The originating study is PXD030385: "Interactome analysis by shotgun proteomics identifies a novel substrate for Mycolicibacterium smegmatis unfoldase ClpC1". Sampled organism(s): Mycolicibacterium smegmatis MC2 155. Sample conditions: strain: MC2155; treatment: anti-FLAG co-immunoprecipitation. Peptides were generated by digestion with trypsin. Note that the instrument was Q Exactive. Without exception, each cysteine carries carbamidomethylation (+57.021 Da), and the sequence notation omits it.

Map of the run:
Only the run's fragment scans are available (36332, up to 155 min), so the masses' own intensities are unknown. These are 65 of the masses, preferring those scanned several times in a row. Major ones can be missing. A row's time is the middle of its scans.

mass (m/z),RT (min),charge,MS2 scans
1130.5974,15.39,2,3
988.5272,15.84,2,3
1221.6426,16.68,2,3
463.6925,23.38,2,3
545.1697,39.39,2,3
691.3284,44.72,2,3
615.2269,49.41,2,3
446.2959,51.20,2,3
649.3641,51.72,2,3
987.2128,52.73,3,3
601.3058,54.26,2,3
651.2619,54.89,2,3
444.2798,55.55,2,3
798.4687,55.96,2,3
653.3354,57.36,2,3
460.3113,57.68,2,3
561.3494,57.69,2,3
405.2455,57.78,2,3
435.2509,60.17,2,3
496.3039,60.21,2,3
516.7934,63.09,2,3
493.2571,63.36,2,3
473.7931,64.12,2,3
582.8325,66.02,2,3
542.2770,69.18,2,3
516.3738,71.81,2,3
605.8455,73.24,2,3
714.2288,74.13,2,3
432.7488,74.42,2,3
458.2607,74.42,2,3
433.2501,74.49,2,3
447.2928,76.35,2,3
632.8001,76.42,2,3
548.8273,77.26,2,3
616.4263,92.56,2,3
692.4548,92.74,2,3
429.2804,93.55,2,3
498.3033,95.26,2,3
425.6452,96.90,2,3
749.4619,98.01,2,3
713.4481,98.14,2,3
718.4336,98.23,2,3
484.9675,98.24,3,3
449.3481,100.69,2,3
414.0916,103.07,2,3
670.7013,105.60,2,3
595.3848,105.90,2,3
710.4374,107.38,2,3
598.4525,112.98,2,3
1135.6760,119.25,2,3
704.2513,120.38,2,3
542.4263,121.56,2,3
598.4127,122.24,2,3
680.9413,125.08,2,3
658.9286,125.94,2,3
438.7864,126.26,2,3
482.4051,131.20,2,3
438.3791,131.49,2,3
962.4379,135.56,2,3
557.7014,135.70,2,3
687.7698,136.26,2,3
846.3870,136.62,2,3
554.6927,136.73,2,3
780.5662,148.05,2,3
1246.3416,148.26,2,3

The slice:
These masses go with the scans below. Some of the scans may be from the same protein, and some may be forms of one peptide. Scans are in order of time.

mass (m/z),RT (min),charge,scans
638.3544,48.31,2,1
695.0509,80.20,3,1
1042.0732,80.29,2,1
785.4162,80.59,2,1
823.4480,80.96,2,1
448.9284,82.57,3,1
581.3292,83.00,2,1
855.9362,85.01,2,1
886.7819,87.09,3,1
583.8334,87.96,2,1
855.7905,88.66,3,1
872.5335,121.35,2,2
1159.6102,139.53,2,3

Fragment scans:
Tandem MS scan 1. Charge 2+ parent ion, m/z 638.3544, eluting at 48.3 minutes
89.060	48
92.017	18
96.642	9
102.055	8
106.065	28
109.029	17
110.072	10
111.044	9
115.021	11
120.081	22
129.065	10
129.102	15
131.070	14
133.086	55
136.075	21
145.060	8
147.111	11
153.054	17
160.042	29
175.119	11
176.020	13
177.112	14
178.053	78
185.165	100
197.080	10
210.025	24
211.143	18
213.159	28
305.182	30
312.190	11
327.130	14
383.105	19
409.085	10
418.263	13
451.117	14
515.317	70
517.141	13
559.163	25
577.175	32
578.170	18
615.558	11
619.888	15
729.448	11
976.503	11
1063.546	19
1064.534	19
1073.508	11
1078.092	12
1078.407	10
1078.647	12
Candidates, best first:
1. LVSSCTLPLTGK | high
Fragment ions: y_1-H2O 129.102, y_1 147.111, a_2 185.165, b_2 213.159, y_3 305.182, int(TLP) 312.190, y_4 418.263, y_5 515.317, y_7 729.448, y_9 976.503, y_10 1063.546

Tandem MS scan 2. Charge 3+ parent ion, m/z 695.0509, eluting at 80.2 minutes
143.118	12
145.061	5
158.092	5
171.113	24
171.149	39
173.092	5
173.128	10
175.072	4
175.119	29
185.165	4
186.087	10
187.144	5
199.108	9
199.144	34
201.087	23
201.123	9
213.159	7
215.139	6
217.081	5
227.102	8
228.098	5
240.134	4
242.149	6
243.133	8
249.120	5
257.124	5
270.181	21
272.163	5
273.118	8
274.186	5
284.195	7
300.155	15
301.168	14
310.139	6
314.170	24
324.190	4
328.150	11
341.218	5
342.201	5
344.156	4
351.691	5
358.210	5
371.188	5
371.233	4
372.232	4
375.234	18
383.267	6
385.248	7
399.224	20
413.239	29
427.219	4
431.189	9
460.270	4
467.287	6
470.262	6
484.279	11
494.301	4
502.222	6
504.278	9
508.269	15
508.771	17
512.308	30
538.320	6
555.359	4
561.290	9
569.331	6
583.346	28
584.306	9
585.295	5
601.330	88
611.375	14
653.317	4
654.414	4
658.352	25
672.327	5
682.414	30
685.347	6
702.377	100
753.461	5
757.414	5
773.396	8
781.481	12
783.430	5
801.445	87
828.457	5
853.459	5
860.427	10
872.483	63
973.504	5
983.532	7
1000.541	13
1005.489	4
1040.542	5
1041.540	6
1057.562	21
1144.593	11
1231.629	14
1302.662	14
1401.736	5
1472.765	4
Candidates, best first:
1. VVAELVAVASSGQAVTPETVR | high
Fragment ions: int(VA-CO) 143.118, int(SG) 145.061, y_1-NH3 158.092, int(VA) 171.113, a_2 171.149, int(AE-CO) 173.092, int(VT-CO) 173.128, int(SS) 175.072, y_1 175.119, int(LV-CO) 185.165, int(GQ) 186.087, int(TP) 199.108, b_2 199.144, int(AE) 201.087, int(VT) 201.123, int(LV) 213.159, int(EL-CO) 215.139, int(PE) 227.102, int(AVA) 242.149, int(EL) 243.133, int(GQA) 257.124, b_3 270.181, int(AVT) 272.163, int(SGQ) 273.118, y_2 274.186, int(LVA) 284.195, int(VAE) 300.155, y_5++ 301.168, int(TPE-H2O) 310.139, int(AEL) 314.170, int(ELV-H2O) 324.190, int(TPE) 328.150, int(VAVA) 341.218, int(ELV) 342.201, int(SGQA) 344.156, y_6++ 351.691, y_3-NH3 358.210, y_3 375.234, int(LVAV) 383.267, b_4 399.224, int(VAEL) 413.239, int(VTPE) 427.219, b_5-H2O 494.301, y_4 504.278, b_5 512.308, y_5-NH3 584.306, y_5 601.330, b_6 611.375, a_7 654.414, b_7 682.414, y_6-NH3 685.347, y_6 702.377, b_8 781.481, y_7-H2O 783.430, y_7 801.445, y_8 872.483, y_9 1000.541, y_10-NH3 1040.542, y_10-NH3 13C 1041.540, y_10 1057.562, y_11 1144.593, y_12 1231.629, y_13 1302.662, y_14 1401.736, y_15 1472.765

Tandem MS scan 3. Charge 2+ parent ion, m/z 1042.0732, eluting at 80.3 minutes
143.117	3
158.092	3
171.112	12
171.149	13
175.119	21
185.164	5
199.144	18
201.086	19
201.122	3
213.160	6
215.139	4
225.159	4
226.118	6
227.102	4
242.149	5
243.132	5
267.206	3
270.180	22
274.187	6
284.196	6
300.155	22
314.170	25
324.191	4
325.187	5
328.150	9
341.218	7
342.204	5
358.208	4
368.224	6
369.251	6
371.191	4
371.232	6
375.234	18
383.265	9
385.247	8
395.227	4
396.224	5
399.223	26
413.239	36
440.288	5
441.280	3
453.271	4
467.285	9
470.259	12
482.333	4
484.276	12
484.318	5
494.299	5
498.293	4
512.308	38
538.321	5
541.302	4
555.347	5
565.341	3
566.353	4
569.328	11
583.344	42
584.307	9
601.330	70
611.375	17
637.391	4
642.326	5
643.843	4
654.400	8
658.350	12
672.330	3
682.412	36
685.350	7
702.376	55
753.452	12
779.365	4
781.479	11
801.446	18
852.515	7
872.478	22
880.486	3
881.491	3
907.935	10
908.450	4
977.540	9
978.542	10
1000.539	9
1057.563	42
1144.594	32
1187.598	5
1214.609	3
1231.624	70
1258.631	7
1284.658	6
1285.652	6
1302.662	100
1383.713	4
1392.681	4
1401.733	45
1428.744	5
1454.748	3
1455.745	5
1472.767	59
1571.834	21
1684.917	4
The same neutral mass as scan 2, at another charge and at about the same time. Shared peaks include that scan's y_8, y_9, y_10, y_11, y_12, y_13, y_14 and y_15.
Candidates, best first:
1. VVAELVAVASSGQAVTPETVR | high
Fragment ions: int(VA-CO) 143.117, y_1-NH3 158.092, int(VA) 171.112, a_2 171.149, y_1 175.119, int(LV-CO) 185.164, b_2 199.144, int(AE) 201.086, int(VT) 201.122, int(LV) 213.160, int(EL-CO) 215.139, int(PE) 227.102, int(AVA) 242.149, int(EL) 243.132, b_3 270.180, y_2 274.187, int(LVA) 284.196, int(VAE) 300.155, int(AEL) 314.170, int(ELV-H2O) 324.191, int(TPE) 328.150, int(VAVA) 341.218, int(ELV) 342.204, y_3-NH3 358.208, y_3 375.234, int(LVAV) 383.265, b_4 399.223, int(VAEL) 413.239, b_5-H2O 494.299, b_5 512.308, y_5-NH3 584.307, y_5 601.330, b_6 611.375, b_7 682.412, y_6-NH3 685.350, y_6 702.376, b_8 781.479, y_7 801.446, b_9 852.515, y_8 872.478, y_9 1000.539, y_10 1057.563, y_11 1144.594, y_12-NH3 1214.609, y_12 1231.624, y_13-H2O 1284.658, y_13-H2O 13C 1285.652, y_13 1302.662, y_14-H2O 1383.713, y_14 1401.733, y_15-H2O 1454.748, y_15-NH3 1455.745, y_15 1472.767, y_16 1571.834, y_17 1684.917

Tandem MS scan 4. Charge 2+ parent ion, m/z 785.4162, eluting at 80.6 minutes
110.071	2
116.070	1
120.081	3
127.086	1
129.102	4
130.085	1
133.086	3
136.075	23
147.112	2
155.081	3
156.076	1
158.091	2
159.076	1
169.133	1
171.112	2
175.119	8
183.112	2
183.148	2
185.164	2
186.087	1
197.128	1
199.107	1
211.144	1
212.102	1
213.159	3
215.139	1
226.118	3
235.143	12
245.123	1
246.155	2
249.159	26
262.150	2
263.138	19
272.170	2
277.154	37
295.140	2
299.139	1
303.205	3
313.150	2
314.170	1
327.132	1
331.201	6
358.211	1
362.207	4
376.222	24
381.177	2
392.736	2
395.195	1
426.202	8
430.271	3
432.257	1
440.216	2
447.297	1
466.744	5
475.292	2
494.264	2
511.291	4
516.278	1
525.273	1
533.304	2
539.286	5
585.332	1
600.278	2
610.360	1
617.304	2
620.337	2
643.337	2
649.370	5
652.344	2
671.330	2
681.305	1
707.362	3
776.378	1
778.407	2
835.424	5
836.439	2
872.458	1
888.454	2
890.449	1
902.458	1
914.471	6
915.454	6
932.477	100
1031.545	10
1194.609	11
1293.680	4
Candidates, best first:
1. YLVYVPGASSTGISR | high
Fragment ions: int(PG-CO) 127.086, imm Y 136.075, int(PG) 155.081, y_1-NH3 158.091, int(AS) 159.076, int(VP-CO) 169.133, int(GI) 171.112, y_1 175.119, int(LV-CO) 185.164, int(VP) 197.128, int(LV) 213.159, int(PGA) 226.118, int(VY-CO) 235.143, y_2-NH3 245.123, a_2 249.159, y_2 262.150, int(VY) 263.138, b_2 277.154, int(PGAS) 313.150, b_3-H2O 358.211, int(VYV) 362.207, b_3 376.222, y_4 432.257, y_10++ 466.744, int(LVYV) 475.292, a_4 511.291, y_11++ 516.278, y_5 533.304, b_4 539.286, y_6 620.337, y_7 707.362, y_8 778.407, y_9 835.424, y_10-H2O 914.471, y_10-NH3 915.454, y_10 932.477, y_11 1031.545, y_12 1194.609, y_13 1293.680

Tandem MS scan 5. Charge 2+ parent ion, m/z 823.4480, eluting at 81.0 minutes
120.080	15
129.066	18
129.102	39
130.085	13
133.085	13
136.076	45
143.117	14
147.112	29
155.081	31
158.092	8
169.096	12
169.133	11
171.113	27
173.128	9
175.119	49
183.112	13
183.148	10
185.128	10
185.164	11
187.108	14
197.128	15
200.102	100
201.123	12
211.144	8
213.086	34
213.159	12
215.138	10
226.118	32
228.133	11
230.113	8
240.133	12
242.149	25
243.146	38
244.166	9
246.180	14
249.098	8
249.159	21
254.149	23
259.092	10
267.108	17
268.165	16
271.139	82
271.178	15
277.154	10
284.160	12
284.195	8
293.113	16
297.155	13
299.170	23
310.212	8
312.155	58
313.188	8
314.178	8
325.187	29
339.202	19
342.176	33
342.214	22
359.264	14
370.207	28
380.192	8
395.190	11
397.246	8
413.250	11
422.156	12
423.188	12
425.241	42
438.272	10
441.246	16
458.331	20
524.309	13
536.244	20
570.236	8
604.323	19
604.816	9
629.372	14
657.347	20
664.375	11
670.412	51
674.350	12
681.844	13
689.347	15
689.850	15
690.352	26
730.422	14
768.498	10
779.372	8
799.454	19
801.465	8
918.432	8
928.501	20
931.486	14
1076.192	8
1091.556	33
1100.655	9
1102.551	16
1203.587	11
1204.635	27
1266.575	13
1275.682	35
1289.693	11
Candidates, best first:
1. AGAAVALYEEPDVLVK isolated at M+1 | high
Fragment ions: b_2 129.066, y_1-H2O 129.102, y_1-NH3 130.085, imm Y 136.076, y_1 147.112, b_3 200.102, int(AAV) 242.149, a_4 243.146, y_2 246.180, b_4 271.139, int(VAL) 284.195, int(GAAV) 299.170, int(PDV) 312.155, int(AAVA) 313.188, a_5 342.214, y_3 359.264, b_5 370.207, a_6 413.250, int(YEE) 422.156, int(PDVL) 425.241, b_6 441.246, y_4 458.331, int(PDVLV) 524.309, y_6 670.412, y_7 799.454, y_8 928.501, y_9 1091.556, y_10 1204.635, y_11 1275.682

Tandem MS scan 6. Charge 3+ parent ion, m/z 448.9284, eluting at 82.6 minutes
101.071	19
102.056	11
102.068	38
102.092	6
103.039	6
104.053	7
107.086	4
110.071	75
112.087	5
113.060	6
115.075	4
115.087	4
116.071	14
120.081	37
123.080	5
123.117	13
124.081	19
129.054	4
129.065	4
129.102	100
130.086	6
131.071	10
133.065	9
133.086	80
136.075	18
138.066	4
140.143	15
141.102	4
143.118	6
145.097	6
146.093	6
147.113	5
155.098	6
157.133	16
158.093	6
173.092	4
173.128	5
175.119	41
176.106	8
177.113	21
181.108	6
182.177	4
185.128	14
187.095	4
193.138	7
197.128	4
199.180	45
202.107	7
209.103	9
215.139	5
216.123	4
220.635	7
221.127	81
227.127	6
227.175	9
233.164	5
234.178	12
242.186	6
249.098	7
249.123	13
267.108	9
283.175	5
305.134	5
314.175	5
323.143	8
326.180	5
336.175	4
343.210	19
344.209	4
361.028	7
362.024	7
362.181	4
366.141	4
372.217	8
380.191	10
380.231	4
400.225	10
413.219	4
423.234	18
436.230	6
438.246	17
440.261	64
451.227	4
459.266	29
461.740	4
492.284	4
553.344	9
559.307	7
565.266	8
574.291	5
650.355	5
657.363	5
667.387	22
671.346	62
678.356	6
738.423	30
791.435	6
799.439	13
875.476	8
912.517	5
Candidates, best first:
1. LILEHANIPPAR isolated at M+1 | fairly high
Fragment ions: imm E 102.056, imm H 110.071, imm R-NH3 112.087, y_1-NH3 158.093, y_1 175.119, a_2 199.180, y_4++ 220.635, b_2 227.175, int(HAN) 323.143, y_3-NH3 326.180, y_3 343.210, int(LEH-H2O) 362.181, int(LEH) 380.191, y_4-NH3 423.234, int(HANI) 436.230, y_8++ 438.246, y_4 440.261, int(LEHA) 451.227, b_9-H2O++ 492.284, y_5 553.344, y_10++ 559.307, y_6-NH3 650.355, y_6 667.387, y_7 738.423, b_7 791.435, y_8 875.476

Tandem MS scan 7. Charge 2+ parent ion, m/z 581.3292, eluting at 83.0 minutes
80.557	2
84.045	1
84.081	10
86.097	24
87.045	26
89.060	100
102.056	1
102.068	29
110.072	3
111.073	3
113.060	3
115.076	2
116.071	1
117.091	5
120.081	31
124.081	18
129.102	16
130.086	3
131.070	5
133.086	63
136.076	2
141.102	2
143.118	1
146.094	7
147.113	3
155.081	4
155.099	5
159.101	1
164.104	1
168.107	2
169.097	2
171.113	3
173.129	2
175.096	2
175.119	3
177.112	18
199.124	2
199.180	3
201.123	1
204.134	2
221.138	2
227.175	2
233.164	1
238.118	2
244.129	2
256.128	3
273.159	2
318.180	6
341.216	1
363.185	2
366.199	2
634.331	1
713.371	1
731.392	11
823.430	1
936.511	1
Candidates, best first:
1. LGFLPGTLSEK | high
Fragment ions: imm E-H2O 84.045, imm K-NH3 84.081, imm L/I 86.097, imm E 102.056, imm F 120.081, y_1-H2O 129.102, y_1-NH3 130.086, a_2 143.118, y_1 147.113, b_2 171.113, b_3 318.180, y_3 363.185, y_7++ 366.199, y_6 634.331, y_7 731.392

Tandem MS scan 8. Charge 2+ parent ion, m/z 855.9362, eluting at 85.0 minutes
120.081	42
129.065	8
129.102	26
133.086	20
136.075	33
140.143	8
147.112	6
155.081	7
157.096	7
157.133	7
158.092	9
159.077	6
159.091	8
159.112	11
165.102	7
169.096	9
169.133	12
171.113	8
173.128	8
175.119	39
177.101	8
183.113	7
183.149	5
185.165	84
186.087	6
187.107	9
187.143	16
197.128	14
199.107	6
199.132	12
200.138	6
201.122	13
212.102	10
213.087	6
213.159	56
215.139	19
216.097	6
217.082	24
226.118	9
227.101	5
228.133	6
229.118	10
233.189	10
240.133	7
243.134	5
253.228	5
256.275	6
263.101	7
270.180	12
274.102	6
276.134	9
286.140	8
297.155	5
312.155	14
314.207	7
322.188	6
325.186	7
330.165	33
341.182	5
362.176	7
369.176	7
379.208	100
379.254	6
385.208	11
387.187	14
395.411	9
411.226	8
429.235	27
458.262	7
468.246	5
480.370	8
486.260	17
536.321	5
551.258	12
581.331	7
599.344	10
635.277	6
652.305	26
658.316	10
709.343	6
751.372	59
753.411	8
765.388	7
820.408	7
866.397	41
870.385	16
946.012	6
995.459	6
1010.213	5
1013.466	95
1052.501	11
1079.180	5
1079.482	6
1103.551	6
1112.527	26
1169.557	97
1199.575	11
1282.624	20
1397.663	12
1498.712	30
Candidates, best first:
1. VITDLGVFDVTGDGFR | high
Fragment ions: imm F 120.081, int(GV-CO) 129.102, int(GV) 157.096, y_1-NH3 158.092, int(TG) 159.077, int(LG) 171.113, int(VT-CO) 173.128, y_1 175.119, int(VT-H2O) 183.113, a_2 185.165, int(IT-CO) 187.143, int(IT-H2O) 197.128, int(VT) 201.122, b_2 213.159, int(IT) 215.139, int(TD) 217.082, int(DL) 229.118, int(FD) 263.101, int(LGV) 270.180, int(TGD) 274.102, int(DLG) 286.140, int(ITD-H2O) 312.155, b_3 314.207, y_2 322.188, int(ITD) 330.165, y_3 379.208, int(DLGV) 385.208, int(TDLG) 387.187, b_4-H2O 411.226, b_4 429.235, y_5 551.258, b_6-H2O 581.331, b_6 599.344, y_6-NH3 635.277, y_6 652.305, y_7 751.372, y_8 866.397, y_9-H2O 995.459, y_9 1013.466, y_10 1112.527, y_11 1169.557, y_12 1282.624, y_13 1397.663, y_14 1498.712

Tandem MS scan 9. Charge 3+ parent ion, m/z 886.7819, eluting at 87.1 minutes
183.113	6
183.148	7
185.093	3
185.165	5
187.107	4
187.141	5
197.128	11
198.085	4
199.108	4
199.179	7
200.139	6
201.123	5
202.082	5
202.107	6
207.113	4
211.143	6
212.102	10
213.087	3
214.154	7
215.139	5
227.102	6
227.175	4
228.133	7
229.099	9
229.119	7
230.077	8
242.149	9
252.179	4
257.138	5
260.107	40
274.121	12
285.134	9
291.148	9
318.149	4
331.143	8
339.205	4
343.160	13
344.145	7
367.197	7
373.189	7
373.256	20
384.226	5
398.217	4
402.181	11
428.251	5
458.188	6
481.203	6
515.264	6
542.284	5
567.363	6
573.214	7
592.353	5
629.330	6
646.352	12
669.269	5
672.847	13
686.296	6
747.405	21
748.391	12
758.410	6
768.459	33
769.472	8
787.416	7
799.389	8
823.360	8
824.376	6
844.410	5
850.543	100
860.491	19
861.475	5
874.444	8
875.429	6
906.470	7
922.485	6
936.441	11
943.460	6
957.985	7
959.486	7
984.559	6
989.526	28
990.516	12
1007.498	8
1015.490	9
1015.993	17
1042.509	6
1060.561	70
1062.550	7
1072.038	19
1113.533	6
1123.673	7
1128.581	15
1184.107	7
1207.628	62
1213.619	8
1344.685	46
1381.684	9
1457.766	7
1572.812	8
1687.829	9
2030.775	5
Candidates, best first:
1. AAMQILDNIDDIHFAELTSADVVR isolated at M+1 | high
Fragment ions: b_3 274.121, int(AMQ) 331.143, int(LDN) 343.160, int(IDD) 344.145, int(MQI) 373.189, y_3 373.256, int(IHF) 398.217, b_4 402.181, int(DNID) 458.188, int(DDIH) 481.203, b_5 515.264, y_5-NH3 542.284, y_6-NH3 629.330, y_6 646.352, y_12++ 672.847, y_7 747.405, b_14++ 799.389, y_15++ 844.410, y_8 860.491, y_17++ 957.985, y_9 989.526, y_18++ 1015.490, y_18++ 13C 1015.993, y_10 1060.561, y_19++ 1072.038, y_20++ 1128.581, y_21-NH3++ 1184.107, y_11 1207.628, y_12 1344.685, y_13 1457.766, y_14 1572.812, y_15 1687.829

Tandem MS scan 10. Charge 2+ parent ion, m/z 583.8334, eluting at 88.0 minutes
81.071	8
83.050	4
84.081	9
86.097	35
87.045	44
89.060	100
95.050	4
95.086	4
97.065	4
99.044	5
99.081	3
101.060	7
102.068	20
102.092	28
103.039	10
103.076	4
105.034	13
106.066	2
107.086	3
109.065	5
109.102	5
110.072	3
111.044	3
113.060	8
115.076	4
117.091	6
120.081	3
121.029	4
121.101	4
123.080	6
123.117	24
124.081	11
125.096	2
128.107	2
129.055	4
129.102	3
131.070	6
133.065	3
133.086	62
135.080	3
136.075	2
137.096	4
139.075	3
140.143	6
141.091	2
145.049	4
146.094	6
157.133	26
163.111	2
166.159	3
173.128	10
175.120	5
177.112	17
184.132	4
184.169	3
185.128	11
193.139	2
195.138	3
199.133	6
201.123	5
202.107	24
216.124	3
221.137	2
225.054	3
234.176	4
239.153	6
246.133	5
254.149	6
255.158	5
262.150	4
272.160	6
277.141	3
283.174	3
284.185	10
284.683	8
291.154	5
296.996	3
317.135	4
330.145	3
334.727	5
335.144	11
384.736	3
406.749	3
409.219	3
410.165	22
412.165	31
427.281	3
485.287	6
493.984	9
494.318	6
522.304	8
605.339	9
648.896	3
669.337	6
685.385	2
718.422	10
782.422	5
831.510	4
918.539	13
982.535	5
Candidates, best first: no confident match

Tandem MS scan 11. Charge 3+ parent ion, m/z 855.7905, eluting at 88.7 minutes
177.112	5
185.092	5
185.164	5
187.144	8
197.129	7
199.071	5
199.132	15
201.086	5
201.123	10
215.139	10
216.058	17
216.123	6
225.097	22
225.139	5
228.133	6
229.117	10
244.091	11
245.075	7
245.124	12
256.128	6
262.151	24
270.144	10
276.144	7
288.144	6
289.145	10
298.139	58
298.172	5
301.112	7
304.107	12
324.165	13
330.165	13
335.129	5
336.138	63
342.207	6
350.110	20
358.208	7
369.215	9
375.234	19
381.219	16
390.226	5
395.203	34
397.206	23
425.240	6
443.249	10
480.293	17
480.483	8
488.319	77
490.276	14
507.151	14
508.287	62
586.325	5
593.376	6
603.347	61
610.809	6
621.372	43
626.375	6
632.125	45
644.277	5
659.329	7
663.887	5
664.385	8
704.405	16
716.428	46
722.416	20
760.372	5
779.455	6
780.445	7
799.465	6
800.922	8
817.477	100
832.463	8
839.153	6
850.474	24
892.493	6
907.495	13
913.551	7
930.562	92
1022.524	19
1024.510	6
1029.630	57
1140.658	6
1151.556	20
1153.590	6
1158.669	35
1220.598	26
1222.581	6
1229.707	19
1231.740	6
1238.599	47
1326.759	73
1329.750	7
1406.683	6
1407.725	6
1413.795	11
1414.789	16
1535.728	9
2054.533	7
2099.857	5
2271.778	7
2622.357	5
Candidates, best first:
1. HSVAILTGAGDESPAEVLTLDILSR isolated at M+1 | high
Fragment ions: int(SP) 185.092, int(LT-CO) 187.144, int(LT-H2O) 197.129, int(AE) 201.086, int(LS) 201.123, int(LT) 215.139, b_2 225.097, int(EV) 229.117, int(AGD) 244.091, int(DE) 245.075, y_2-NH3 245.124, int(SPA) 256.128, y_2 262.151, int(PAE) 298.139, int(GAGD) 301.112, b_3 324.165, int(TLD) 330.165, y_3-NH3 358.208, y_3 375.234, b_8-H2O++ 381.219, b_8++ 390.226, b_4 395.203, int(PAEV) 397.206, int(EVLT) 443.249, a_5 480.293, y_4 488.319, b_5-H2O 490.276, b_5 508.287, a_6 593.376, y_5 603.347, b_6 621.372, b_14-H2O++ 659.329, y_12++ 663.887, y_12++ 13C 664.385, b_7-H2O 704.405, y_6 716.428, b_7 722.416, y_7-H2O 799.465, y_7 817.477, b_9-H2O 832.463, b_9 850.474, b_10 907.495, y_8 930.562, b_11 1022.524, y_9 1029.630, y_10-H2O 1140.658, y_10 1158.669, b_13-H2O 1220.598, y_11 1229.707, b_13 1238.599, y_12 1326.759, b_15 1406.683, y_13 1413.795, y_13 13C 1414.789, b_16 1535.728

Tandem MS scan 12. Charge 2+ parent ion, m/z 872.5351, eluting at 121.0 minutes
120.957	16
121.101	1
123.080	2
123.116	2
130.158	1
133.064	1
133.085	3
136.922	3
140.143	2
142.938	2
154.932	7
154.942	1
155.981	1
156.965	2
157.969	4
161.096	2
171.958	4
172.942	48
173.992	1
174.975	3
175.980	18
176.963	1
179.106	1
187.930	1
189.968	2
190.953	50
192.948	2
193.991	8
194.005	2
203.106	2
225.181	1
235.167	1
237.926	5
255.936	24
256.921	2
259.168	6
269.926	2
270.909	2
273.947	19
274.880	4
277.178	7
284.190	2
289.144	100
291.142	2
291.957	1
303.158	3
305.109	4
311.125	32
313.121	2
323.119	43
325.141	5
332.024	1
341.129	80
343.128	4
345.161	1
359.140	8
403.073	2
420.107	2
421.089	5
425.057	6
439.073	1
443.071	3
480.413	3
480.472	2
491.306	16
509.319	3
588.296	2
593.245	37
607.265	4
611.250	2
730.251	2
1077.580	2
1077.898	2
Candidates, best first: unassigned

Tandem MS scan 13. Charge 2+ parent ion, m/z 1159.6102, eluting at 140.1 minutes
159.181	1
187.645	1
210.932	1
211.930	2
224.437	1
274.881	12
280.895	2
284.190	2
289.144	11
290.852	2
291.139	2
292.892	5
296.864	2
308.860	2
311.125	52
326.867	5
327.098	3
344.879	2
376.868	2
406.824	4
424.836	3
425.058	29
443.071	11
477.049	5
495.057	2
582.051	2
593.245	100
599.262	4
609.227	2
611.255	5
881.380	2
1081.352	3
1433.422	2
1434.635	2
Candidates, best first: unknown

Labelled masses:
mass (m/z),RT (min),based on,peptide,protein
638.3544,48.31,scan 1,LVSSCTLPLTGK,scoB
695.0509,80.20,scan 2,VVAELVAVASSGQAVTPETVR,PhoH-like protein (A0R0T1)
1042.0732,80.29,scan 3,VVAELVAVASSGQAVTPETVR,PhoH-like protein (A0R0T1)
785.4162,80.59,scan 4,YLVYVPGASSTGISR,rne
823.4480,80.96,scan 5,AGAAVALYEEPDVLVK isolated at M+1,rne
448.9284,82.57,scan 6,LILEHANIPPAR isolated at M+1,rne
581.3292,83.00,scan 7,LGFLPGTLSEK,PhoH-like protein (A0R0T1)
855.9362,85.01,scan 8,VITDLGVFDVTGDGFR,scoB
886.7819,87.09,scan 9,AAMQILDNIDDIHFAELTSADVVR isolated at M+1,PhoH-like protein (A0R0T1)
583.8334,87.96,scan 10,not assigned,-
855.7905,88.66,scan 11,HSVAILTGAGDESPAEVLTLDILSR isolated at M+1,PhoH-like protein (A0R0T1)
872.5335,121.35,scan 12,not assigned,-
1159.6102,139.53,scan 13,not assigned,-

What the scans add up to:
- Scans 1 and 8: 2 peptides of Probable succinyl-CoA:3-ketoacid coenzyme A transferase subunit B (scoB, I7G586). These scans cover residues 154-165 and 171-186 of its 216 residues.
- Scans 2, 3, 7, 9 and 11: 4 peptides of PhoH-like protein (MSMEG_4497, A0R0T1). These scans cover residues 73-118, 186-196 and 291-314 of its 348 residues.
- Scans 4, 5 and 6: 3 peptides of Ribonuclease E (rne, A0R152). These scans cover residues 160-171, 511-525 and 589-604 of its 1037 residues.